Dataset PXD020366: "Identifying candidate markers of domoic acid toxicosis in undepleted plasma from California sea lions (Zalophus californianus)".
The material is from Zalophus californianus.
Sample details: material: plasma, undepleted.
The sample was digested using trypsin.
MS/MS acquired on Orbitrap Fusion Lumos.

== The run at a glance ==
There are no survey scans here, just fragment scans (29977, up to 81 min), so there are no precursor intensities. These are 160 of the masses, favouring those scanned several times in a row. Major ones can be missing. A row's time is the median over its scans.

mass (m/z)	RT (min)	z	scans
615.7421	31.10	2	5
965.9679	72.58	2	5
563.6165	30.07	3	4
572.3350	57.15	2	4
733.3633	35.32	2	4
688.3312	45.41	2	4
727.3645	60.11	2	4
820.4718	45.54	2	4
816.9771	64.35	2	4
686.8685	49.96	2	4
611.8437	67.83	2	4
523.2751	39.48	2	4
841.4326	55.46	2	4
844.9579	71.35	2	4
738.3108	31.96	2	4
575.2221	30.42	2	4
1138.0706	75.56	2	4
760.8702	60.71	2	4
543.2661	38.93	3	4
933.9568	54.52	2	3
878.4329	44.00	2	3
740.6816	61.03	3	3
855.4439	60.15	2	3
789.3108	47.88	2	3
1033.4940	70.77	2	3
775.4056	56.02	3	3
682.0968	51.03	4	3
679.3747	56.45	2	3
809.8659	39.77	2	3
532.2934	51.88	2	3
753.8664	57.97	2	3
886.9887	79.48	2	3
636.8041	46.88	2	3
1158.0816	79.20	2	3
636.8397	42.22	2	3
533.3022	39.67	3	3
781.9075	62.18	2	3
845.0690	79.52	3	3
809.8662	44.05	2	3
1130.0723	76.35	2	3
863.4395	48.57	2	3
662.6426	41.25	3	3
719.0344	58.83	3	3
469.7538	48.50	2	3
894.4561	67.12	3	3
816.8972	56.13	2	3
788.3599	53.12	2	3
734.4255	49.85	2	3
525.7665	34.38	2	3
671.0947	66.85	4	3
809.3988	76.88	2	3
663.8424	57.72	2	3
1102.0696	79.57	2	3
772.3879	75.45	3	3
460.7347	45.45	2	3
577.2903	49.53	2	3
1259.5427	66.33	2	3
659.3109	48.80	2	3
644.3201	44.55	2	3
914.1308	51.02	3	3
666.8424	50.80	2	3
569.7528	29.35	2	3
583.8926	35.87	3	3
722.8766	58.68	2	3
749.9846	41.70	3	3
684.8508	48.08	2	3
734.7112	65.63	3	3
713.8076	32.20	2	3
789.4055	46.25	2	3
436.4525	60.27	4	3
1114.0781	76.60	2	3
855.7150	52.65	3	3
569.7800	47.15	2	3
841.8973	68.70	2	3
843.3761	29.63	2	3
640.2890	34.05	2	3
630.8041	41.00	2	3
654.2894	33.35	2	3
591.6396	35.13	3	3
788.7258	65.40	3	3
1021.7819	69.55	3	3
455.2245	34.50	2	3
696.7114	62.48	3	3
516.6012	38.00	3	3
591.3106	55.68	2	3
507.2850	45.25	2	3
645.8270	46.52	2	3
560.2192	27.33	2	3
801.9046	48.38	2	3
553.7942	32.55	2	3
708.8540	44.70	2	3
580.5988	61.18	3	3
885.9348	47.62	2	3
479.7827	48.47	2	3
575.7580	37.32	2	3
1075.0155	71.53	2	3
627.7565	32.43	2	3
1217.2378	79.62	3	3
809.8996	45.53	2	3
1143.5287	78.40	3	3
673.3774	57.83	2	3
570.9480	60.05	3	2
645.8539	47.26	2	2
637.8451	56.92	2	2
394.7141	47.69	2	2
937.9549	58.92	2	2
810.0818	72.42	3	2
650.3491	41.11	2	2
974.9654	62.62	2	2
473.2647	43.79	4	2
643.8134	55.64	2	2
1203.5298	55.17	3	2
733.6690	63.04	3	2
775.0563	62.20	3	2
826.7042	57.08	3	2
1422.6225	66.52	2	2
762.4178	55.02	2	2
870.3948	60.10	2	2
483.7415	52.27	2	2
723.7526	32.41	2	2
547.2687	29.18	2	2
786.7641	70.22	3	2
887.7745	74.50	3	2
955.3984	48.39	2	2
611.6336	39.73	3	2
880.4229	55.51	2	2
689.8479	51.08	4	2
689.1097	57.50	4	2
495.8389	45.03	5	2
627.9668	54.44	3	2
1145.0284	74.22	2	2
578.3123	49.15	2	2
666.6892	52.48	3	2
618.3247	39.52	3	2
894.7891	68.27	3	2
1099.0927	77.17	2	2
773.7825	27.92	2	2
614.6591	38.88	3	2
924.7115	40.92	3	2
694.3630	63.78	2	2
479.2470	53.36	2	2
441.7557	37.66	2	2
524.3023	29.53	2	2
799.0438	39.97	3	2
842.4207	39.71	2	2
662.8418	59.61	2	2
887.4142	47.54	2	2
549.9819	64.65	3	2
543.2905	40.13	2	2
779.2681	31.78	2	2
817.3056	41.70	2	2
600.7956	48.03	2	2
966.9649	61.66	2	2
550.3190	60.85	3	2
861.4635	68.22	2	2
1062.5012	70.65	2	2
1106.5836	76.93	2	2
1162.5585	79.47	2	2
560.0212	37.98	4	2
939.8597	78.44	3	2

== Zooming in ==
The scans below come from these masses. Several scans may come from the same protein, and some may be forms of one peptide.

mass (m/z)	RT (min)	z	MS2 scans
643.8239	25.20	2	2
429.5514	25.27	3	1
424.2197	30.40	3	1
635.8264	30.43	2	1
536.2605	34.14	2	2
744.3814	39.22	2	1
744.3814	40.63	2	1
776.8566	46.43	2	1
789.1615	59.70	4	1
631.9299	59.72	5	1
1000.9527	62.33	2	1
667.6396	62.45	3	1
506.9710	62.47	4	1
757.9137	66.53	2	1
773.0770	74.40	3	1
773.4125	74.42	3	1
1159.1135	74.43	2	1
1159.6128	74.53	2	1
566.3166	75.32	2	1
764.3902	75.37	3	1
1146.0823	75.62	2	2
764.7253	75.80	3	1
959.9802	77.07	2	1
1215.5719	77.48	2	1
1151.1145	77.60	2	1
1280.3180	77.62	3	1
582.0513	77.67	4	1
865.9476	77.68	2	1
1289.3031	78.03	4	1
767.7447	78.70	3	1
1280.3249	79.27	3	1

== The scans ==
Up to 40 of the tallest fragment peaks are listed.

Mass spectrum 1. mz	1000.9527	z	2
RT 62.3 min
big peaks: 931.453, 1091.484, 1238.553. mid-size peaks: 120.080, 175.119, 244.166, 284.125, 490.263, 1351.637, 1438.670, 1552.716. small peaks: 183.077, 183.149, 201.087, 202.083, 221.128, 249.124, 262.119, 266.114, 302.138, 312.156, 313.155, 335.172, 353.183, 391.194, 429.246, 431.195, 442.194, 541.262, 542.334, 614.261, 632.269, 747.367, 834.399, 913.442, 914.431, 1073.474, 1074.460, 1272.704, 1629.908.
Annotation: y1 +R = 175.12, y3 +SE = 391.19, y4 +V = 490.26, y7 +GAE = 747.37, y8 +S = 834.40, y9 +P = 931.45, y10 +C(cam) = 1091.48, y11 +F = 1238.55, y12 +L = 1351.64, y13 +S = 1438.67, y14 +N = 1552.72, b2 +EA = 201.09, b3 +T = 302.14, y9-H2O = 913.44, y9-NH3 = 914.43, y10-H2O = 1073.47, y10-NH3 = 1074.46, b2-H2O = 183.08, b3-H2O = 284.13, b4-H2O = 431.20, b6-H2O = 632.27, internal NS = 202.08, internal TF-CO = 221.13, internal TF = 249.12, internal FN = 262.12, internal PSGAE = 442.19, internal PSGAEV = 541.26, immonium F = 120.08
Proposed peptide: EATFNSLFC(cam)PSGAEVSER (0.99)
From: Alpha-2-macroglobulin (LOC113922167, A0A6J2D0A8)

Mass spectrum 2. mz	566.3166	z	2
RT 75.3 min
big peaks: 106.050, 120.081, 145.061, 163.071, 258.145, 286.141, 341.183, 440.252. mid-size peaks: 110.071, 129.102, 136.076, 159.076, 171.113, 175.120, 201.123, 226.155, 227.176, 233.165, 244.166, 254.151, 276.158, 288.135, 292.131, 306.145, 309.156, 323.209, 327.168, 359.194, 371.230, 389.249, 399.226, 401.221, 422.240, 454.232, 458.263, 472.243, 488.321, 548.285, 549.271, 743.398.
Annotation: y1 +S = 106.05, y2 +G = 163.07, y3 +L = 276.16, b2 +AS = 159.08, b4 +IS = 359.19, b5 +V = 458.26, b8 +LGD = 743.40, y2-H2O = 145.06, y3-H2O = 258.15, y4-H2O = 371.23, b3-H2O = 254.15, b4-H2O = 341.18, b5-H2O = 440.25, a3 = 244.17, internal LG = 171.11, internal SI = 201.12, internal IL = 227.18, internal LGD = 286.14, internal LGDI = 399.23
Proposed peptide: ASISVLGDILGS (0.99)
From: Alpha-2-macroglobulin (LOC113922167, A0A6J2D0A8)

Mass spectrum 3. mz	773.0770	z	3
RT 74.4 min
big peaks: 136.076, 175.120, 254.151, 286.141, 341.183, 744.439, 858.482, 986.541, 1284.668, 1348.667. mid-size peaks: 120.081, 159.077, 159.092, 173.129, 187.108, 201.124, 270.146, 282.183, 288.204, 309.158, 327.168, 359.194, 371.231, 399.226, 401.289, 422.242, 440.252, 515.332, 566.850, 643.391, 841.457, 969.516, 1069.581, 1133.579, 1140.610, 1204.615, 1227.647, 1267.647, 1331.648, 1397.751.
Compared with scan 2, this peptide measures about 1185.59 Da heavier. The peaks in common include that scan's b2 and b4. Moved by the same mass: scan 2's y2 to 1348.67 (y12 here).
Annotation: y1 +R = 175.12, y2 +L = 288.20, y3 +L = 401.29, y4 +N = 515.33, y5 +Q = 643.39, y6 +T = 744.44, y7 +N = 858.48, y8 +Q = 986.54, y9 +M(ox) = 1133.58, y10 +A = 1204.62, y12 +GS = 1348.67, b2 +AS = 159.08, b4 +IS = 359.19, y7-NH3 = 841.46, y8-NH3 = 969.52, y9-CH4SO = 1069.58, y10-CH4SO = 1140.61, y11-CH4SO = 1227.65, y12-CH4SO = 1284.67, y12-NH3 = 1331.65, y13-CH4SO = 1397.75, b3-H2O = 254.15, b4-H2O = 341.18, b5-H2O = 440.25, internal SI-CO = 173.13, internal SV = 187.11, internal SI = 201.12, internal LGD = 286.14, internal ILGS = 371.23, internal LGDI = 399.23
Proposed peptide: ASISVLGDILGSAM(ox)QNTQNLLR (0.99)
From: Alpha-2-macroglobulin (LOC113922167, A0A6J2D0A8)

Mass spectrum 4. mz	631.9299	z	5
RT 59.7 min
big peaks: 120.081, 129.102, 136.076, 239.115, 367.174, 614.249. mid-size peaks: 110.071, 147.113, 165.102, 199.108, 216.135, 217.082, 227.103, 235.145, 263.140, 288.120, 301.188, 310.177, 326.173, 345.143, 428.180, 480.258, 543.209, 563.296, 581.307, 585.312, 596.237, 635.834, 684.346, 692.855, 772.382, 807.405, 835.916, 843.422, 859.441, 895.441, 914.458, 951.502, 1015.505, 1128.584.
Annotation: y1 +K = 147.11, y2 +Y = 310.18, y9 2+ = 585.31, y10 2+ +T = 635.83, y11 2+ +N = 692.86, y14 2+ +GYL = 859.44, y16 2+ +AI = 951.50, b2 +TH = 239.12, b3 +Q = 367.17, b4 +L = 480.26, b5 +T = 581.31, b7 +PE = 807.41, y1-H2O = 129.10, y11-NH3 2+ = 684.35, b5-H2O = 563.30, internal TP = 199.11, internal SK = 216.14, internal PE = 227.10, internal PEV = 326.17, immonium H = 110.07, immonium Y = 136.08
Proposed peptide: THQLTPEVMSKAIGYLNTGYQRQLNYK picked at isotope +2 (0.90)
From: Alpha-2-macroglobulin (LOC113922167, A0A6J2D0A8)

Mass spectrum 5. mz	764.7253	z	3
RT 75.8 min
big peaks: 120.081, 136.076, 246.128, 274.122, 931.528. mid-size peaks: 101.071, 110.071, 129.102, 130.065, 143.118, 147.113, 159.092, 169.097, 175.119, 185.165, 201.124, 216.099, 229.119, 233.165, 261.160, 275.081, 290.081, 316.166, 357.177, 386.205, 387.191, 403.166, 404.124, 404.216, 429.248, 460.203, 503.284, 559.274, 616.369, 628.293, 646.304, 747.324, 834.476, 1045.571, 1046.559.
Annotation: y1 +K = 147.11, y3 +QE = 404.22, y4 +V = 503.28, y5 +L = 616.37, y7 +AF = 834.48, y8 +P = 931.53, y9 +N = 1045.57, b2 +C(cam)I = 274.12, b3 +W = 460.20, b4 +V = 559.27, b5 +S = 646.30, y1-H2O = 129.10, y3-H2O = 386.21, y3-NH3 = 387.19, b5-H2O = 628.29, a2 = 246.13, internal PA = 169.10, internal LD-CO = 201.12, internal LD = 229.12, internal FL-CO = 233.17, internal FL = 261.16, internal PAF = 316.17, internal QLD = 357.18, internal PAFL = 429.25, immonium Q = 101.07, immonium F = 120.08, immonium W = 159.09
Proposed peptide: C(cam)IWVSMQLDLNPAFLVQEK picked at isotope +1 (0.99)
From: Alpha-2-macroglobulin (LOC113922167, A0A6J2D0A8)

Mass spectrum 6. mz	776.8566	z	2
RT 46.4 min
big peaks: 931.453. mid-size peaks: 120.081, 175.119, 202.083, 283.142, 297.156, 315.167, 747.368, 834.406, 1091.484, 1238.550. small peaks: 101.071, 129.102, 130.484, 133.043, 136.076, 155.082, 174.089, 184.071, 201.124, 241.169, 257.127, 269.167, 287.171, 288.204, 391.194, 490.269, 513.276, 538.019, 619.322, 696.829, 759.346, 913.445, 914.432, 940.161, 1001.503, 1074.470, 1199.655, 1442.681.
Against scan 1, the neutral mass is about 448.19 Da lighter. Shared peaks include that scan's y1, y3, y4, y7, y8, y9, y10 and y11.
Annotation: y1 +R = 175.12, y3 +SE = 391.19, y4 +V = 490.27, y7 +GAE = 747.37, y8 +S = 834.41, y9 +P = 931.45, y10 +C(cam) = 1091.48, y11 +F = 1238.55, b2 +NS = 202.08, b3 +L = 315.17, y9-H2O = 913.45, y9-NH3 = 914.43, y10-NH3 = 1074.47, b2-H2O = 184.07, b3-H2O = 297.16, a2 = 174.09, a3 = 287.17, internal SL = 201.12, immonium F = 120.08, immonium C(cam) = 133.04
Proposed peptide: NSLFC(cam)PSGAEVSER (0.99)
From: Alpha-2-macroglobulin (LOC113922167, A0A6J2D0A8)

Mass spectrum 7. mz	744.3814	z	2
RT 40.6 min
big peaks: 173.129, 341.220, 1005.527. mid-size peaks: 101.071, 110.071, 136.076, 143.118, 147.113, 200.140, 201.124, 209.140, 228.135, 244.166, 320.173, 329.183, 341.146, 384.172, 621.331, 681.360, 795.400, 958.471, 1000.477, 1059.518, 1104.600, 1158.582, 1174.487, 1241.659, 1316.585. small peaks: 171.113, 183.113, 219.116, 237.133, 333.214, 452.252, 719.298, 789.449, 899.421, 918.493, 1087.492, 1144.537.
Annotation: y7 = 789.45, y8 +E = 918.49, y9 +S = 1005.53, y10 +V = 1104.60, y11 +H = 1241.66, y11 2+ = 621.33, b3 +M(ox)VH = 384.17, b2-CH4SO = 183.11, b3-CH4SO = 320.17, a2 = 219.12, immonium H = 110.07
Proposed peptide: M(ox)VHVSEALTETVR (0.90)
From: Alpha-2-macroglobulin (LOC113922167, A0A6J2D0A8)
Probably co-isolated: SIQVTYNPNEPPK [z=2] - y1 = 147.11, b2 = 201.12, y2 = 244.17, b3 = 329.18, y3 = 341.22, y6 = 681.36, y7 = 795.40, y8 = 958.47, y9 = 1059.52, y10 = 1158.58

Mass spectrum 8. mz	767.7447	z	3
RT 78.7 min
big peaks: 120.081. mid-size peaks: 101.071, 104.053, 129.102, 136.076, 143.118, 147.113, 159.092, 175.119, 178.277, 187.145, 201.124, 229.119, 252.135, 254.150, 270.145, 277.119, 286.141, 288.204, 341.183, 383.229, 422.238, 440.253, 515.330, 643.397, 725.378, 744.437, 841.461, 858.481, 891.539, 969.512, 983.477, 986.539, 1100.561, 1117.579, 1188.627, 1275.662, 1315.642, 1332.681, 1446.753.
Against scan 3, the neutral mass is about 16.00 Da lighter. Shared peaks include that scan's y1, y2, y4, y6, y7 and y8. Moved by the same mass: that scan's y9 to 1117.58, y10 to 1188.63, y12 to 1332.68.
Annotation: y1 +R = 175.12, y2 +L = 288.20, y4 +NL = 515.33, y6 +TQ = 744.44, y7 +N = 858.48, y8 +Q = 986.54, y9 +M = 1117.58, y10 +A = 1188.63, y12 +GS = 1332.68, y7-NH3 = 841.46, y8-NH3 = 969.51, y9-NH3 = 1100.56, y12-NH3 = 1315.64, b3-H2O = 254.15, b4-H2O = 341.18, b5-H2O = 440.25, b8-H2O = 725.38, internal SI = 201.12, internal DI = 229.12, internal LGD = 286.14, immonium Q = 101.07, immonium M = 104.05
Proposed peptide: ASISVLGDILGSAMQNTQNLLR (0.99)
From: Alpha-2-macroglobulin (LOC113922167, A0A6J2D0A8)

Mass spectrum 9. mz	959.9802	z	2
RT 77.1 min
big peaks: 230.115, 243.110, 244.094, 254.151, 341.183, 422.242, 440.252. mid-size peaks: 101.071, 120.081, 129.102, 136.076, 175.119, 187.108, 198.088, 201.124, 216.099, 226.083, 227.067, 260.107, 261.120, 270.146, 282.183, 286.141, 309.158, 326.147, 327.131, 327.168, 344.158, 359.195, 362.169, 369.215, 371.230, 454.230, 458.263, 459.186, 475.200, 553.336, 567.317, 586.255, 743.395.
Relative to scan 2, the neutral mass is about 787.33 Da heavier. Recurring here: scan 2's b4, b5 and b8.
Annotation: y2 +QN = 261.12, y3 +T = 362.17, b4 = 359.20, b5 +V = 458.26, b8 +LGD = 743.40, y2-H2O = 243.11, y2-NH3 = 244.09, y3-H2O = 344.16, y4-NH3 = 459.19, y5-H2O = 586.26, b3-H2O = 254.15, b4-H2O = 341.18, b5-H2O = 440.25, b6-H2O = 553.34, internal GSA-H2O = 198.09, internal GSA = 216.10, internal LGD = 286.14, internal ILGS = 371.23, internal MQNT = 475.20, immonium Q = 101.07
Proposed peptide: ASISVLGDILGSAMQNTQN (0.90)
From: Alpha-2-macroglobulin (LOC113922167, A0A6J2D0A8)

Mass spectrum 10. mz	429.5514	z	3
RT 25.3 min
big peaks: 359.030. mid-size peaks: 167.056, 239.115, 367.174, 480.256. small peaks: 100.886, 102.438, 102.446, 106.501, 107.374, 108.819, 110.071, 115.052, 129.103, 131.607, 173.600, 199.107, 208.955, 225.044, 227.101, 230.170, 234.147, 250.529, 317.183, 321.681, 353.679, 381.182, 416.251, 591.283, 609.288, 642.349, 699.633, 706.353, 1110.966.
Annotation: y2 +SK = 234.15, y3 +M(ox) = 381.18, y5 +EV = 609.29, y6 +P = 706.35, y6 2+ = 353.68, b2 +TH = 239.12, b3 +Q = 367.17, b4 +L = 480.26, y1-H2O = 129.10, y3-CH4SO = 317.18, y4-CH4SO = 416.25, y5-H2O = 591.28, y6-CH4SO = 642.35, immonium H = 110.07
Proposed peptide: THQLTPEVM(ox)SK (0.99)
From: Alpha-2-macroglobulin (LOC113922167, A0A6J2D0A8)

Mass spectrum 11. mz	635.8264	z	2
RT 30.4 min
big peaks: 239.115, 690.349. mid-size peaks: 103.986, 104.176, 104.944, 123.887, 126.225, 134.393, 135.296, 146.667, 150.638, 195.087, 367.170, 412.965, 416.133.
Compared with scan 10, the neutral mass is about 15.99 Da lighter. The peaks in common include that scan's b2 and b3. Moved by the same mass: scan 10's y6 to 690.35.
Annotation: y6 = 690.35, b2 +TH = 239.12, b3 +Q = 367.17
Proposed peptide: THQLTPEVMSK (0.90)
From: Alpha-2-macroglobulin (LOC113922167, A0A6J2D0A8)

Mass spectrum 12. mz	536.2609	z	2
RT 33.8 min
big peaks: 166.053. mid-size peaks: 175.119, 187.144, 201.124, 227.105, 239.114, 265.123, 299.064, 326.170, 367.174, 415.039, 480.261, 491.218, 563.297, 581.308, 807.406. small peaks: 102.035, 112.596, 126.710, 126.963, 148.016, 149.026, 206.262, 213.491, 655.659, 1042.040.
Against scan 10, the neutral mass is about 215.13 Da lighter. Shared peaks include scan 10's b2, b3 and b4. Moved by the same mass: scan 10's y3 to 166.05 (y1 here), y6 to 491.22 (y4 here).
Annotation: y1 +M(ox) = 166.05, y2 +V = 265.12, y4 +PE = 491.22, b2 +TH = 239.11, b3 +Q = 367.17, b4 +L = 480.26, b5 +T = 581.31, b7 +PE = 807.41, y2-CH4SO = 201.12, b5-H2O = 563.30, internal PE = 227.11, internal PEV = 326.17
Proposed peptide: THQLTPEVM(ox) (0.99)
From: Alpha-2-macroglobulin (LOC113922167, A0A6J2D0A8)

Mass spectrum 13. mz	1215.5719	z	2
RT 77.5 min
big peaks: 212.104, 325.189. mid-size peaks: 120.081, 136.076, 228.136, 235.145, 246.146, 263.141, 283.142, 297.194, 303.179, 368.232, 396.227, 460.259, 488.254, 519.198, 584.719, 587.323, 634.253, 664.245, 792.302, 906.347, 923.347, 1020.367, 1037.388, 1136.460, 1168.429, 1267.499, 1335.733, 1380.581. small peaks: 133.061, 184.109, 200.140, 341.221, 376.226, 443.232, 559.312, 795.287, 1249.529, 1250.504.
Annotation: y1 +N = 133.06, y2 +L = 246.15, b7 = 795.29, b8 +Q = 923.35, b9 +N = 1037.39, b10 +M = 1168.43, b11 +V = 1267.50, b12 +L = 1380.58, y2-H2O = 228.14, b9-NH3 = 1020.37, internal APN = 283.14, internal PNI = 325.19, internal IYV = 376.23, internal APNI = 396.23, internal PNIY = 488.25, internal PNIYV = 587.32, internal PYGC(cam)GE = 664.25, immonium F = 120.08, immonium Y = 136.08
Proposed peptide: MPYGC(cam)GEQNMVLFAPNIYVLN (0.90)
From: Alpha-2-macroglobulin (LOC113922167, A0A6J2D0A8)

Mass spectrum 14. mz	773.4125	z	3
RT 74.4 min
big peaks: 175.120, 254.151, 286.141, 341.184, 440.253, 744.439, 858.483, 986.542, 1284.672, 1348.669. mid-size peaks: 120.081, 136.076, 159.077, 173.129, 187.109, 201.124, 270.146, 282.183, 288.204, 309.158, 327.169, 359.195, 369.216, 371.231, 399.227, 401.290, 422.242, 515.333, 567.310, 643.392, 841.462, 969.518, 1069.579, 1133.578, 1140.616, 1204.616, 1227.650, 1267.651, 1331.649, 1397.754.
Annotation: y1 +R = 175.12, y2 +L = 288.20, y3 +L = 401.29, y4 +N = 515.33, y5 +Q = 643.39, y6 +T = 744.44, y7 +N = 858.48, y8 +Q = 986.54, y9 +M(ox) = 1133.58, y10 +A = 1204.62, y12 +GS = 1348.67, b2 +AS = 159.08, b4 +IS = 359.20, y7-NH3 = 841.46, y8-NH3 = 969.52, y9-CH4SO = 1069.58, y10-CH4SO = 1140.62, y11-CH4SO = 1227.65, y12-CH4SO = 1284.67, y12-NH3 = 1331.65, y13-CH4SO = 1397.75, b3-H2O = 254.15, b4-H2O = 341.18, b5-H2O = 440.25, internal SI-CO = 173.13, internal SV = 187.11, internal SI = 201.12, internal LGD = 286.14, internal ILGS = 371.23, internal LGDI = 399.23
Proposed peptide: ASISVLGDILGSAM(ox)QNTQNLLR picked at isotope +1 (0.99)
From: Alpha-2-macroglobulin (LOC113922167, A0A6J2D0A8)

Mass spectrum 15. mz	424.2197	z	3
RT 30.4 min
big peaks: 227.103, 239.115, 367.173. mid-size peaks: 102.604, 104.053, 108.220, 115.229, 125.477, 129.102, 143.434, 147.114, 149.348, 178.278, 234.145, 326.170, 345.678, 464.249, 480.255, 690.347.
Same neutral mass as scan 11, in a different charge state and at about the same time. Shared peaks include scan 11's b2, b3 and y6.
Annotation: y1 +K = 147.11, y2 +S = 234.15, y4 +VM = 464.25, y6 +PE = 690.35, y6 2+ = 345.68, b2 +TH = 239.12, b3 +Q = 367.17, b4 +L = 480.26, y1-H2O = 129.10, internal PE = 227.10, internal PEV = 326.17, immonium M = 104.05
Proposed peptide: THQLTPEVMSK (0.99)
From: Alpha-2-macroglobulin (LOC113922167, A0A6J2D0A8)

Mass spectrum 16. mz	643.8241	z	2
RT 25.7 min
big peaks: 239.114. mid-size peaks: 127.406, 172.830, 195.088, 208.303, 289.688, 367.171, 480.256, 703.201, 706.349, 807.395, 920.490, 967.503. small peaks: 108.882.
The same neutral mass as scan 10, in a different charge state and at about the same time. The peaks in common include that scan's b2, b3, b4 and y6.
Annotation: y6 = 706.35, y8 +LT = 920.49, b2 +TH = 239.11, b3 +Q = 367.17, b4 +L = 480.26, b7 +TPE = 807.40
Proposed peptide: THQLTPEVM(ox)SK (0.98)
From: Alpha-2-macroglobulin (LOC113922167, A0A6J2D0A8)

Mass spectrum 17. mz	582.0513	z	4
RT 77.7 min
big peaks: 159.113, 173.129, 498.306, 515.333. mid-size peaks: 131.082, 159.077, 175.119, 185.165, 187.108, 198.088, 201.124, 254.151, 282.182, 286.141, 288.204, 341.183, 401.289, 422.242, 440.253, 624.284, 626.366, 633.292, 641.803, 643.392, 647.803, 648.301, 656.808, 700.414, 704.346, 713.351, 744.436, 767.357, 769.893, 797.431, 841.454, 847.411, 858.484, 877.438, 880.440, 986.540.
Relative to scan 8, the neutral mass is about 23.96 Da heavier. The peaks in common include that scan's y1, y2, y4, y6, y7 and y8.
Annotation: y1 +R = 175.12, y2 +L = 288.20, y3 +L = 401.29, y4 +N = 515.33, y5 +Q = 643.39, y6 +T = 744.44, y7 +N = 858.48, y8 +Q = 986.54, b2 +AS = 159.08, b8 = 767.36, b9 +I = 880.44, y4-NH3 = 498.31, y5-NH3 = 626.37, y7-NH3 = 841.45, b3-H2O = 254.15, b4-H2O = 341.18, b5-H2O = 440.25, a2 = 131.08, internal SV-CO = 159.11, internal SI-CO = 173.13, internal SV = 187.11, internal SI = 201.12
Proposed peptide: ASISVLGDILGSAMQNTQNLLR plus an aluminium ion in place of three protons (+23.958 Da), site not determined (0.90)
From: Alpha-2-macroglobulin (LOC113922167, A0A6J2D0A8)

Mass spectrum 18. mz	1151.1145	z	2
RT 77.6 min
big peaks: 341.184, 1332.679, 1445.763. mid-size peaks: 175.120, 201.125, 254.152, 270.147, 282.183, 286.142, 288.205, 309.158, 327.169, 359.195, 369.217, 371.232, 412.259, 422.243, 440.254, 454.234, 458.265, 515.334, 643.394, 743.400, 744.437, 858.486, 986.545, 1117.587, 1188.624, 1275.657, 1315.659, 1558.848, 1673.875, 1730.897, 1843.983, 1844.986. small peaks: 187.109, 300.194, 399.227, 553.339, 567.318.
The same neutral mass as scan 8, at another charge. Recurring here: that scan's y2, y4, y6, y7, y8, y9, y10 and y12.
Annotation: y1 +R = 175.12, y2 +L = 288.21, y4 +NL = 515.33, y5 +Q = 643.39, y6 +T = 744.44, y7 +N = 858.49, y8 +Q = 986.55, y9 +M = 1117.59, y10 +A = 1188.62, y11 +S = 1275.66, y12 +G = 1332.68, y13 +L = 1445.76, y14 +I = 1558.85, y15 +D = 1673.88, y16 +G = 1730.90, y17 +L = 1843.98, b4 = 359.20, b5 +V = 458.27, b8 +LGD = 743.40, y12-NH3 = 1315.66, b3-H2O = 254.15, b4-H2O = 341.18, b5-H2O = 440.25, b6-H2O = 553.34, internal SV = 187.11, internal SI = 201.13, internal ISV-H2O = 282.18, internal LGD = 286.14, internal ISV = 300.19, internal ILGS = 371.23, internal LGDI = 399.23, y17 M+1 = 1844.99
Proposed peptide: ASISVLGDILGSAMQNTQNLLR (0.99)
From: Alpha-2-macroglobulin (LOC113922167, A0A6J2D0A8)

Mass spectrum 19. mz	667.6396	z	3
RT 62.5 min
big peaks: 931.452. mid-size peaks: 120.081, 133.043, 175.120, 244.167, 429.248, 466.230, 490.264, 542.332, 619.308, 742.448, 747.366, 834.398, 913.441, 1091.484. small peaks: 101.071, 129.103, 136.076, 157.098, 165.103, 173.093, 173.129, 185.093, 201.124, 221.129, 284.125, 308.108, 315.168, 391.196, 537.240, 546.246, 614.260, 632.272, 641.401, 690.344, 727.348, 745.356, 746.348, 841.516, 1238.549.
The same neutral mass as scan 1, in a different charge state and at about the same time. Recurring here: scan 1's y1, y3, y4, y7, y8, y9, y10 and y11.
Annotation: y1 +R = 175.12, y3 +SE = 391.20, y4 +V = 490.26, y5 +E = 619.31, y6 +A = 690.34, y7 +G = 747.37, y8 +S = 834.40, y9 +P = 931.45, y9 2+ = 466.23, y10 +C(cam) = 1091.48, y10 2+ = 546.25, y11 +F = 1238.55, y9-H2O = 913.44, y10-H2O 2+ = 537.24, b3-H2O = 284.13, b6-H2O = 632.27, b7-H2O = 745.36, a2 = 173.09, internal PS-CO = 157.10, internal SL-CO = 173.13, internal PS = 185.09, internal SL = 201.12, internal FC(cam) = 308.11, internal NSL = 315.17, immonium F = 120.08, immonium C(cam) = 133.04
Proposed peptide: EATFNSLFC(cam)PSGAEVSER (0.99)
From: Alpha-2-macroglobulin (LOC113922167, A0A6J2D0A8)

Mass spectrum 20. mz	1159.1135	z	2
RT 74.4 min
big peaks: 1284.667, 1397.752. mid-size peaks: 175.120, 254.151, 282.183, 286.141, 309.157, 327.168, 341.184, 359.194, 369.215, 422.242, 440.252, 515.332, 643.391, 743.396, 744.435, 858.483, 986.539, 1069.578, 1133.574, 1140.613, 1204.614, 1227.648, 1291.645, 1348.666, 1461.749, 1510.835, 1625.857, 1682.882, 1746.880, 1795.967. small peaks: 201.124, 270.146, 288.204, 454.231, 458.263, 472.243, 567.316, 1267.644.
Same neutral mass as scan 3, in a different charge state and at about the same time. Shared peaks include scan 3's y4, y5, y6, y7, y8, y9, y10 and y12.
Annotation: y1 +R = 175.12, y2 +L = 288.20, y4 +NL = 515.33, y5 +Q = 643.39, y6 +T = 744.44, y7 +N = 858.48, y8 +Q = 986.54, y9 +M(ox) = 1133.57, y10 +A = 1204.61, y11 +S = 1291.65, y12 +G = 1348.67, y13 +L = 1461.75, y16 +GDI = 1746.88, b4 = 359.19, b5 +V = 458.26, b8 +LGD = 743.40, y9-CH4SO = 1069.58, y10-CH4SO = 1140.61, y11-CH4SO = 1227.65, y12-CH4SO = 1284.67, y13-CH4SO = 1397.75, y14-CH4SO = 1510.84, y15-CH4SO = 1625.86, y16-CH4SO = 1682.88, y17-CH4SO = 1795.97, b3-H2O = 254.15, b4-H2O = 341.18, b5-H2O = 440.25, internal SI = 201.12, internal LGD = 286.14
Proposed peptide: ASISVLGDILGSAM(ox)QNTQNLLR (0.99)
From: Alpha-2-macroglobulin (LOC113922167, A0A6J2D0A8)

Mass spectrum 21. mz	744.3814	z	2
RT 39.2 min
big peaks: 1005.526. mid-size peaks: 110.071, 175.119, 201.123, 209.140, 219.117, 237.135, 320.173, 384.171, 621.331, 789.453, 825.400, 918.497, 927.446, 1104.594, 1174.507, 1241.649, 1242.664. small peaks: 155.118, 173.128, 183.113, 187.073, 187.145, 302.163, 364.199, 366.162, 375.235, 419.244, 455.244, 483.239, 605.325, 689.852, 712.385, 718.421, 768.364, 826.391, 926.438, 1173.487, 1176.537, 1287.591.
Same precursor as scan 7. Recurring here: scan 7's b3, y7, y8, y9, y10, y11 and y11 2+.
Annotation: y1 +R = 175.12, y3 +TV = 375.24, y5 +TE = 605.33, y6 +L = 718.42, y7 +A = 789.45, y8 +E = 918.50, y9 +S = 1005.53, y10 +V = 1104.59, y11 +H = 1241.65, y11 2+ = 621.33, b3 +M(ox)VH = 384.17, b4 +V = 483.24, b2-CH4SO = 183.11, b3-CH4SO = 320.17, b3-H2O = 366.16, b4-CH4SO = 419.24, a2 = 219.12, a4 = 455.24, precursor-CH4SO 2+ = 712.39, internal TV-CO = 173.13, internal TV = 201.12, internal VH-CO = 209.14, internal VH = 237.14, immonium H = 110.07
Proposed peptide: M(ox)VHVSEALTETVR (0.99)
From: Alpha-2-macroglobulin (LOC113922167, A0A6J2D0A8)

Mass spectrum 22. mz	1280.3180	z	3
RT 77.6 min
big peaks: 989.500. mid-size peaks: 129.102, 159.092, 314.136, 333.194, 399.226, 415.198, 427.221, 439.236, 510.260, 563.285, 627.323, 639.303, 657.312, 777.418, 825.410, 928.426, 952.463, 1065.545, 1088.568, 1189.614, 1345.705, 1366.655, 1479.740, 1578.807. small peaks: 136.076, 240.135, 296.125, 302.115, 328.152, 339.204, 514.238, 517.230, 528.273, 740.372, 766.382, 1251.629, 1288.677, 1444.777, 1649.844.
Annotation: y2 +WK = 333.19, y4 +TE = 563.29, y6 +TI = 777.42, y8 +PD = 989.50, y9 +V = 1088.57, y10 +T = 1189.61, y11 +V = 1288.68, y12 +G = 1345.71, y13 +V = 1444.78, b3 +KYF = 439.24, b6 +PET = 766.38, b7 +W = 952.46, b8 +I = 1065.55, b9 +W = 1251.63, b10 +D = 1366.66, b11 +L = 1479.74, b11 2+ = 740.37, b12 +V = 1578.81, b13 +A = 1649.84, y1-H2O = 129.10, internal PDT-H2O = 296.13, internal WD = 302.12, internal PDT = 314.14, internal PET = 328.15, internal DLVA = 399.23, internal IWD = 415.20, internal PDTI = 427.22, internal PDTIT = 528.27, internal PDTITE = 657.31, immonium Y = 136.08, immonium W = 159.09
Proposed peptide: KYFPETWIWDLVAVDSSGVAEVGVTVPDTITEWK picked at isotope +1 (0.99)
From: Alpha-2-macroglobulin (LOC113922167, A0A6J2D0A8)

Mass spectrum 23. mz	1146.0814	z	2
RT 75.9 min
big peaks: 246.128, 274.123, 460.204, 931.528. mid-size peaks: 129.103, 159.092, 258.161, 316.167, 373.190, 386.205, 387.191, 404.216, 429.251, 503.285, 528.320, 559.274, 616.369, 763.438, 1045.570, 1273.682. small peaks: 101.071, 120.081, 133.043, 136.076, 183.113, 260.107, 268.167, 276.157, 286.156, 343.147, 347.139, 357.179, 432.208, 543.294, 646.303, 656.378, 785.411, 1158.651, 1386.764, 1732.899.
Annotation: y2 +EK = 276.16, y3 +Q = 404.22, y4 +V = 503.29, y5 +L = 616.37, y6 +F = 763.44, y8 +PA = 931.53, y9 +N = 1045.57, y10 +L = 1158.65, y11 +D = 1273.68, y12 +L = 1386.76, y15 +SMQ = 1732.90, b2 +C(cam)I = 274.12, b3 +W = 460.20, b4 +V = 559.27, b5 +S = 646.30, y1-H2O = 129.10, y3-H2O = 386.21, y3-NH3 = 387.19, a1 = 133.04, a2 = 246.13, a3 = 432.21, internal WV-CO = 258.16, internal MQ = 260.11, internal WV = 286.16, internal PAF = 316.17, internal SMQ = 347.14, internal QLD = 357.18, internal WVS = 373.19, internal PAFL = 429.25, internal PAFLV = 528.32, internal PAFLVQ = 656.38, immonium Q = 101.07, immonium F = 120.08, immonium W = 159.09
Proposed peptide: C(cam)IWVSMQLDLNPAFLVQEK (0.99)
From: Alpha-2-macroglobulin (LOC113922167, A0A6J2D0A8)

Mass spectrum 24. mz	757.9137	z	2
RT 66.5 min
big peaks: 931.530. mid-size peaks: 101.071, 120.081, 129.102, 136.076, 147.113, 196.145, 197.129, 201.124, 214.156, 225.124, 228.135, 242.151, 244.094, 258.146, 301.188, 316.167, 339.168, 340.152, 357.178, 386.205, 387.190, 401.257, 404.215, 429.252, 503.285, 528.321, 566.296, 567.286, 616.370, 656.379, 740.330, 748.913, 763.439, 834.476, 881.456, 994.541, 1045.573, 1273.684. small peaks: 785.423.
Against scan 23, the neutral mass is about 776.34 Da lighter. Recurring here: that scan's y3, y4, y5, y6, y8, y9 and y11.
Annotation: y1 +K = 147.11, y3 +QE = 404.22, y4 +V = 503.29, y5 +L = 616.37, y6 +F = 763.44, y7 +A = 834.48, y8 +P = 931.53, y9 +N = 1045.57, y11 +DL = 1273.68, b2 +QL = 242.15, b3 +D = 357.18, y1-H2O = 129.10, y2-H2O = 258.15, y3-H2O = 386.21, y3-NH3 = 387.19, b2-NH3 = 225.12, b3-H2O = 339.17, b3-NH3 = 340.15, b5-H2O = 566.30, b8-H2O = 881.46, b9-H2O = 994.54, a1 = 101.07, a2 = 214.16, precursor-H2O 2+ = 748.91, internal LN = 228.14, internal PAF = 316.17, internal PAFL = 429.25, internal PAFLV = 528.32, internal PAFLVQ = 656.38, immonium F = 120.08
Proposed peptide: QLDLNPAFLVQEK (0.99)
From: Alpha-2-macroglobulin (LOC113922167, A0A6J2D0A8)

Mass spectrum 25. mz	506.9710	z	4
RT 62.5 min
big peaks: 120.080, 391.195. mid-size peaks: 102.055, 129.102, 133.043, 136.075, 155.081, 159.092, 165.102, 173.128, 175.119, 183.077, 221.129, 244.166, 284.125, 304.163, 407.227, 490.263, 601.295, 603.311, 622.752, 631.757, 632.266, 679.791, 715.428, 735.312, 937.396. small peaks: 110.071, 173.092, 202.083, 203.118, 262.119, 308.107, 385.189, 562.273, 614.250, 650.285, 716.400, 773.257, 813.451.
Annotation: y1 +R = 175.12, y2 +E = 304.16, y3 +S = 391.20, y4 +V = 490.26, y11 2+ = 631.76, b6 = 650.29, y9-H2O = 937.40, y11-H2O 2+ = 622.75, y12-NH3 2+ = 679.79, b2-H2O = 183.08, b3-H2O = 284.13, b6-H2O = 632.27, a1 = 102.06, a2 = 173.09, internal NS = 202.08, internal FN = 262.12, internal FC(cam) = 308.11, immonium F = 120.08, immonium C(cam) = 133.04
Proposed peptide: EATFNSLFC(cam)PSGAEVSER and an aluminium ion in place of three protons (+23.958 Da), position not fixed by the fragments (0.40)
From: Alpha-2-macroglobulin (LOC113922167, A0A6J2D0A8), if the peptide is right

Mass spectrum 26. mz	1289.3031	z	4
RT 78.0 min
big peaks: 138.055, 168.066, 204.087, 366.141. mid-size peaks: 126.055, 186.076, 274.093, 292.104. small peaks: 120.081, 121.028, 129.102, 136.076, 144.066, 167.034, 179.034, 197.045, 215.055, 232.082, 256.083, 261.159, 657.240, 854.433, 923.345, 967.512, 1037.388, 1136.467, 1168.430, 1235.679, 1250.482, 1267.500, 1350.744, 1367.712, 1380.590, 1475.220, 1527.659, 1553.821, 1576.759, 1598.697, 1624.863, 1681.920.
Annotation: no ion series assigned
Proposed peptide: none found

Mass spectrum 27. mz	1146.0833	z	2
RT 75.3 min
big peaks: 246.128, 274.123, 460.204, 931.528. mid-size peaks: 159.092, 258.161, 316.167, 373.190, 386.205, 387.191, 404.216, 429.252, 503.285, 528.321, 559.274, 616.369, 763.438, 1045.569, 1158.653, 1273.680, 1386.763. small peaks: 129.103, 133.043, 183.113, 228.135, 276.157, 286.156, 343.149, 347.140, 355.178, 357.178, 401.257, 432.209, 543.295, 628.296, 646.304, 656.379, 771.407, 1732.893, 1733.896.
Same precursor as scan 23. Shared peaks include scan 23's y5, y6, y8, y9, y10, y11, y12 and y15.
Annotation: y2 +EK = 276.16, y3 +Q = 404.22, y4 +V = 503.29, y5 +L = 616.37, y6 +F = 763.44, y8 +PA = 931.53, y9 +N = 1045.57, y10 +L = 1158.65, y11 +D = 1273.68, y12 +L = 1386.76, y15 +SMQ = 1732.89, b2 +C(cam)I = 274.12, b3 +W = 460.20, b4 +V = 559.27, b5 +S = 646.30, y1-H2O = 129.10, y3-H2O = 386.21, y3-NH3 = 387.19, b5-H2O = 628.30, a1 = 133.04, a2 = 246.13, a3 = 432.21, internal LN = 228.14, internal WV-CO = 258.16, internal WV = 286.16, internal PAF = 316.17, internal SMQ = 347.14, internal WVS-H2O = 355.18, internal QLD = 357.18, internal WVS = 373.19, internal PAFL = 429.25, internal PAFLV = 528.32, internal PAFLVQ = 656.38, immonium W = 159.09, y15 M+1 = 1733.90
Proposed peptide: C(cam)IWVSMQLDLNPAFLVQEK (0.99)
From: Alpha-2-macroglobulin (LOC113922167, A0A6J2D0A8)

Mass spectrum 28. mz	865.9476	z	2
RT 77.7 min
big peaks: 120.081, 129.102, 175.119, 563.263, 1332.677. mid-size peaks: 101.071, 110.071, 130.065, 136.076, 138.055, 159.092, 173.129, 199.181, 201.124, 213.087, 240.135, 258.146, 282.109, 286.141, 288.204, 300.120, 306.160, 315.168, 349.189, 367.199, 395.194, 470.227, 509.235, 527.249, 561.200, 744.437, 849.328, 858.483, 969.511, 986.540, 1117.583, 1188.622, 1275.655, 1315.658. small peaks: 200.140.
Relative to scan 8, the neutral mass is about 570.33 Da lighter. The peaks in common include that scan's y1, y2, y6, y7, y8, y9, y10 and y12.
Annotation: y1 +R = 175.12, y2 +L = 288.20, y6 = 744.44, y7 +N = 858.48, y8 +Q = 986.54, y9 +M = 1117.58, y10 +A = 1188.62, y11 +S = 1275.66, y12 +G = 1332.68, b3 +GDI = 286.14, y8-NH3 = 969.51, y12-NH3 = 1315.66, a3 = 258.15, immonium Q = 101.07
Proposed peptide: GDILGSAMQNTQNLLR (0.99)
From: Alpha-2-macroglobulin (LOC113922167, A0A6J2D0A8)

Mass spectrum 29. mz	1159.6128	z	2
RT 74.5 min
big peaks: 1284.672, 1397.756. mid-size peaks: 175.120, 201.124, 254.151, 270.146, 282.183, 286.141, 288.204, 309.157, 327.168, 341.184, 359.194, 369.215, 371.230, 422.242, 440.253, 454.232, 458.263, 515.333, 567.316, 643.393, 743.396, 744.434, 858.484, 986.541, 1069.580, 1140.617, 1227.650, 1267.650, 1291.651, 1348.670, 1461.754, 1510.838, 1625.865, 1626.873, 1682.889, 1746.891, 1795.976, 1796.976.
Annotation: y1 +R = 175.12, y2 +L = 288.20, y4 +NL = 515.33, y5 +Q = 643.39, y6 +T = 744.43, y7 +N = 858.48, y8 +Q = 986.54, y11 +SAM(ox) = 1291.65, y12 +G = 1348.67, y13 +L = 1461.75, y16 +GDI = 1746.89, b4 = 359.19, b5 +V = 458.26, b8 +LGD = 743.40, y9-CH4SO = 1069.58, y10-CH4SO = 1140.62, y11-CH4SO = 1227.65, y12-CH4SO = 1284.67, y13-CH4SO = 1397.76, y14-CH4SO = 1510.84, y15-CH4SO = 1625.87, y16-CH4SO = 1682.89, y17-CH4SO = 1795.98, b3-H2O = 254.15, b4-H2O = 341.18, b5-H2O = 440.25, internal LGD = 286.14, internal ILGS = 371.23, y15-CH4SO M+1 = 1626.87, y17-CH4SO M+1 = 1796.98
Proposed peptide: ASISVLGDILGSAM(ox)QNTQNLLR picked at isotope +1 (0.99)
From: Alpha-2-macroglobulin (LOC113922167, A0A6J2D0A8)

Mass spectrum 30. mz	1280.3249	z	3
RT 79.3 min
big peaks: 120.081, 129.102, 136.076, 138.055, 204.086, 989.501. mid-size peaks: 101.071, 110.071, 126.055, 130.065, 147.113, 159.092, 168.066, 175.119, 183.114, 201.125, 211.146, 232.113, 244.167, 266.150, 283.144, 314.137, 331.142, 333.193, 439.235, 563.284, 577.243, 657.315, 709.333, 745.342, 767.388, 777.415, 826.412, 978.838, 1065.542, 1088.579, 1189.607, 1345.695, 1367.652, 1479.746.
Annotation: y1 +K = 147.11, y2 +W = 333.19, y4 +TE = 563.28, y6 +TI = 777.42, y8 +PD = 989.50, y9 +V = 1088.58, y10 +T = 1189.61, y12 +GV = 1345.70, b3 +KYF = 439.24, b8 = 1065.54, b11 +WDL = 1479.75, y1-H2O = 129.10, internal VT-H2O = 183.11, internal VT = 201.13, internal PDT = 314.14, internal PDTITE = 657.32, immonium F = 120.08, immonium Y = 136.08, immonium W = 159.09
Proposed peptide: KYFPETWIWDLVAVDSSGVAEVGVTVPDTITEWK picked at isotope +1 (0.90)
From: Alpha-2-macroglobulin (LOC113922167, A0A6J2D0A8)

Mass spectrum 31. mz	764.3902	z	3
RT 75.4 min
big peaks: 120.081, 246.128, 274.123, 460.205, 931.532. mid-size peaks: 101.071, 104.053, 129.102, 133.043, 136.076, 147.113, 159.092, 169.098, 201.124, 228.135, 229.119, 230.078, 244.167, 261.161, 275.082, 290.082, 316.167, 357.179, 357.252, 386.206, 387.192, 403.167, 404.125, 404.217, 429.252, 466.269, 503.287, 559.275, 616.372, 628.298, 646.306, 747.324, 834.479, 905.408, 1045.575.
Same neutral mass as scan 23, at another charge. The peaks in common include that scan's b3, b4, b5, y3, y4, y5, y8 and y9.
Annotation: y1 +K = 147.11, y3 +QE = 404.22, y4 +V = 503.29, y5 +L = 616.37, y7 +AF = 834.48, y8 +P = 931.53, y8 2+ = 466.27, y9 +N = 1045.58, b2 +C(cam)I = 274.12, b3 +W = 460.21, b4 +V = 559.28, b5 +S = 646.31, b7 +MQ = 905.41, y1-H2O = 129.10, y3-H2O = 386.21, y3-NH3 = 387.19, b5-H2O = 628.30, a1 = 133.04, a2 = 246.13, internal PA = 169.10, internal LD-CO = 201.12, internal LN = 228.14, internal LD = 229.12, internal FL = 261.16, internal PAF = 316.17, internal QLD = 357.18, internal PAFL = 429.25, immonium Q = 101.07, immonium M = 104.05, immonium F = 120.08, immonium W = 159.09
Proposed peptide: C(cam)IWVSMQLDLNPAFLVQEK (0.99)
From: Alpha-2-macroglobulin (LOC113922167, A0A6J2D0A8)

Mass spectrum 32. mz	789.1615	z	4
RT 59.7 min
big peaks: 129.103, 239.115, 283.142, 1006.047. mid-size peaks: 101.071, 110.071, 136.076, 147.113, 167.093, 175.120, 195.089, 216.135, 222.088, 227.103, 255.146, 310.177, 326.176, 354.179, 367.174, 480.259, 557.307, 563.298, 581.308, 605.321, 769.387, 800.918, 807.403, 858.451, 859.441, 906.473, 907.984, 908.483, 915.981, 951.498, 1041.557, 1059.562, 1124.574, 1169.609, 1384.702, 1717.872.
Relative to scan 15, the neutral mass is about 1882.98 Da heavier. The peaks in common include that scan's b2, b3, b4 and y1.
Annotation: y1 +K = 147.11, y2 +Y = 310.18, y9 = 1169.61, y11 +NT = 1384.70, y14 +GYL = 1717.87, y14 2+ = 859.44, y15 2+ +I = 915.98, y16 2+ +A = 951.50, y22 3+ = 858.45, b2 +TH = 239.12, b3 +Q = 367.17, b4 +L = 480.26, b5 +T = 581.31, b7 +PE = 807.40, b8 +V = 906.47, y1-H2O = 129.10, b5-H2O = 563.30, internal SK = 216.14, internal PE = 227.10, immonium Q = 101.07, immonium H = 110.07, immonium Y = 136.08
Proposed peptide: THQLTPEVMSKAIGYLNTGYQRQLNYK (0.99)
From: Alpha-2-macroglobulin (LOC113922167, A0A6J2D0A8)

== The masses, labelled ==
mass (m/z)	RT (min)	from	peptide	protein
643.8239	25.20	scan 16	THQLTPEVM(ox)SK	Alpha-2-macroglobulin (A0A6J2D0A8)
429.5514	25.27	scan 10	THQLTPEVM(ox)SK	Alpha-2-macroglobulin (A0A6J2D0A8)
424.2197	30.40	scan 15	THQLTPEVMSK	Alpha-2-macroglobulin (A0A6J2D0A8)
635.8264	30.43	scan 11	THQLTPEVMSK	Alpha-2-macroglobulin (A0A6J2D0A8)
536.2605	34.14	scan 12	THQLTPEVM(ox)	Alpha-2-macroglobulin (A0A6J2D0A8)
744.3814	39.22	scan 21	M(ox)VHVSEALTETVR	Alpha-2-macroglobulin (A0A6J2D0A8)
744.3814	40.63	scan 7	M(ox)VHVSEALTETVR	Alpha-2-macroglobulin (A0A6J2D0A8)
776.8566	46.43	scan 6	NSLFC(cam)PSGAEVSER	Alpha-2-macroglobulin (A0A6J2D0A8)
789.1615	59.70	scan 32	THQLTPEVMSKAIGYLNTGYQRQLNYK	Alpha-2-macroglobulin (A0A6J2D0A8)
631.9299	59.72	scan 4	THQLTPEVMSKAIGYLNTGYQRQLNYK picked at isotope +2	Alpha-2-macroglobulin (A0A6J2D0A8)
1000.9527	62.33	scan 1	EATFNSLFC(cam)PSGAEVSER	Alpha-2-macroglobulin (A0A6J2D0A8)
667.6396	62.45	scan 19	EATFNSLFC(cam)PSGAEVSER	Alpha-2-macroglobulin (A0A6J2D0A8)
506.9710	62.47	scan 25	EATFNSLFC(cam)PSGAEVSER plus an aluminium ion in place of three protons (+23.958 Da), site not determined (only a guess)	Alpha-2-macroglobulin (A0A6J2D0A8), if the peptide is right
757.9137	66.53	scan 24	QLDLNPAFLVQEK	Alpha-2-macroglobulin (A0A6J2D0A8)
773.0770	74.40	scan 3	ASISVLGDILGSAM(ox)QNTQNLLR	Alpha-2-macroglobulin (A0A6J2D0A8)
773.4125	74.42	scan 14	ASISVLGDILGSAM(ox)QNTQNLLR picked at isotope +1	Alpha-2-macroglobulin (A0A6J2D0A8)
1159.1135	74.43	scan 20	ASISVLGDILGSAM(ox)QNTQNLLR	Alpha-2-macroglobulin (A0A6J2D0A8)
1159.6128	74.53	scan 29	ASISVLGDILGSAM(ox)QNTQNLLR picked at isotope +1	Alpha-2-macroglobulin (A0A6J2D0A8)
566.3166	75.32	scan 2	ASISVLGDILGS	Alpha-2-macroglobulin (A0A6J2D0A8)
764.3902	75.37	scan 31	C(cam)IWVSMQLDLNPAFLVQEK	Alpha-2-macroglobulin (A0A6J2D0A8)
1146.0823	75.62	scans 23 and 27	C(cam)IWVSMQLDLNPAFLVQEK	Alpha-2-macroglobulin (A0A6J2D0A8)
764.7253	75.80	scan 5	C(cam)IWVSMQLDLNPAFLVQEK picked at isotope +1	Alpha-2-macroglobulin (A0A6J2D0A8)
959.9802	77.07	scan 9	ASISVLGDILGSAMQNTQN	Alpha-2-macroglobulin (A0A6J2D0A8)
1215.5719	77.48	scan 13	MPYGC(cam)GEQNMVLFAPNIYVLN	Alpha-2-macroglobulin (A0A6J2D0A8)
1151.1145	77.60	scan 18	ASISVLGDILGSAMQNTQNLLR	Alpha-2-macroglobulin (A0A6J2D0A8)
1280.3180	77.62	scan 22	KYFPETWIWDLVAVDSSGVAEVGVTVPDTITEWK picked at isotope +1	Alpha-2-macroglobulin (A0A6J2D0A8)
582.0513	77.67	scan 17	ASISVLGDILGSAMQNTQNLLR, carrying an aluminium ion in place of three protons (+23.958 Da) at an undetermined site	Alpha-2-macroglobulin (A0A6J2D0A8)
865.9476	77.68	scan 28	GDILGSAMQNTQNLLR	Alpha-2-macroglobulin (A0A6J2D0A8)
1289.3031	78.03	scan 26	no label	-
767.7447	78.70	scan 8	ASISVLGDILGSAMQNTQNLLR	Alpha-2-macroglobulin (A0A6J2D0A8)
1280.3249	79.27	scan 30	KYFPETWIWDLVAVDSSGVAEVGVTVPDTITEWK picked at isotope +1	Alpha-2-macroglobulin (A0A6J2D0A8)

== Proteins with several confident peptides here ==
- Scans 1, 2, 3, 4, 5, 6, 7, 8, 9, 10, 11, 12, 13, 14, 15, 16, 17, 18, 19, 20, 21, 22, 23, 24, 27, 28, 29, 30, 31 and 32: 14 peptides of Alpha-2-macroglobulin (LOC113922167, A0A6J2D0A8). These scans cover residues 723-769, 824-842, 914-931, 947-989 and 994-1020 of its 1480 residues. Scan 25 may belong here too.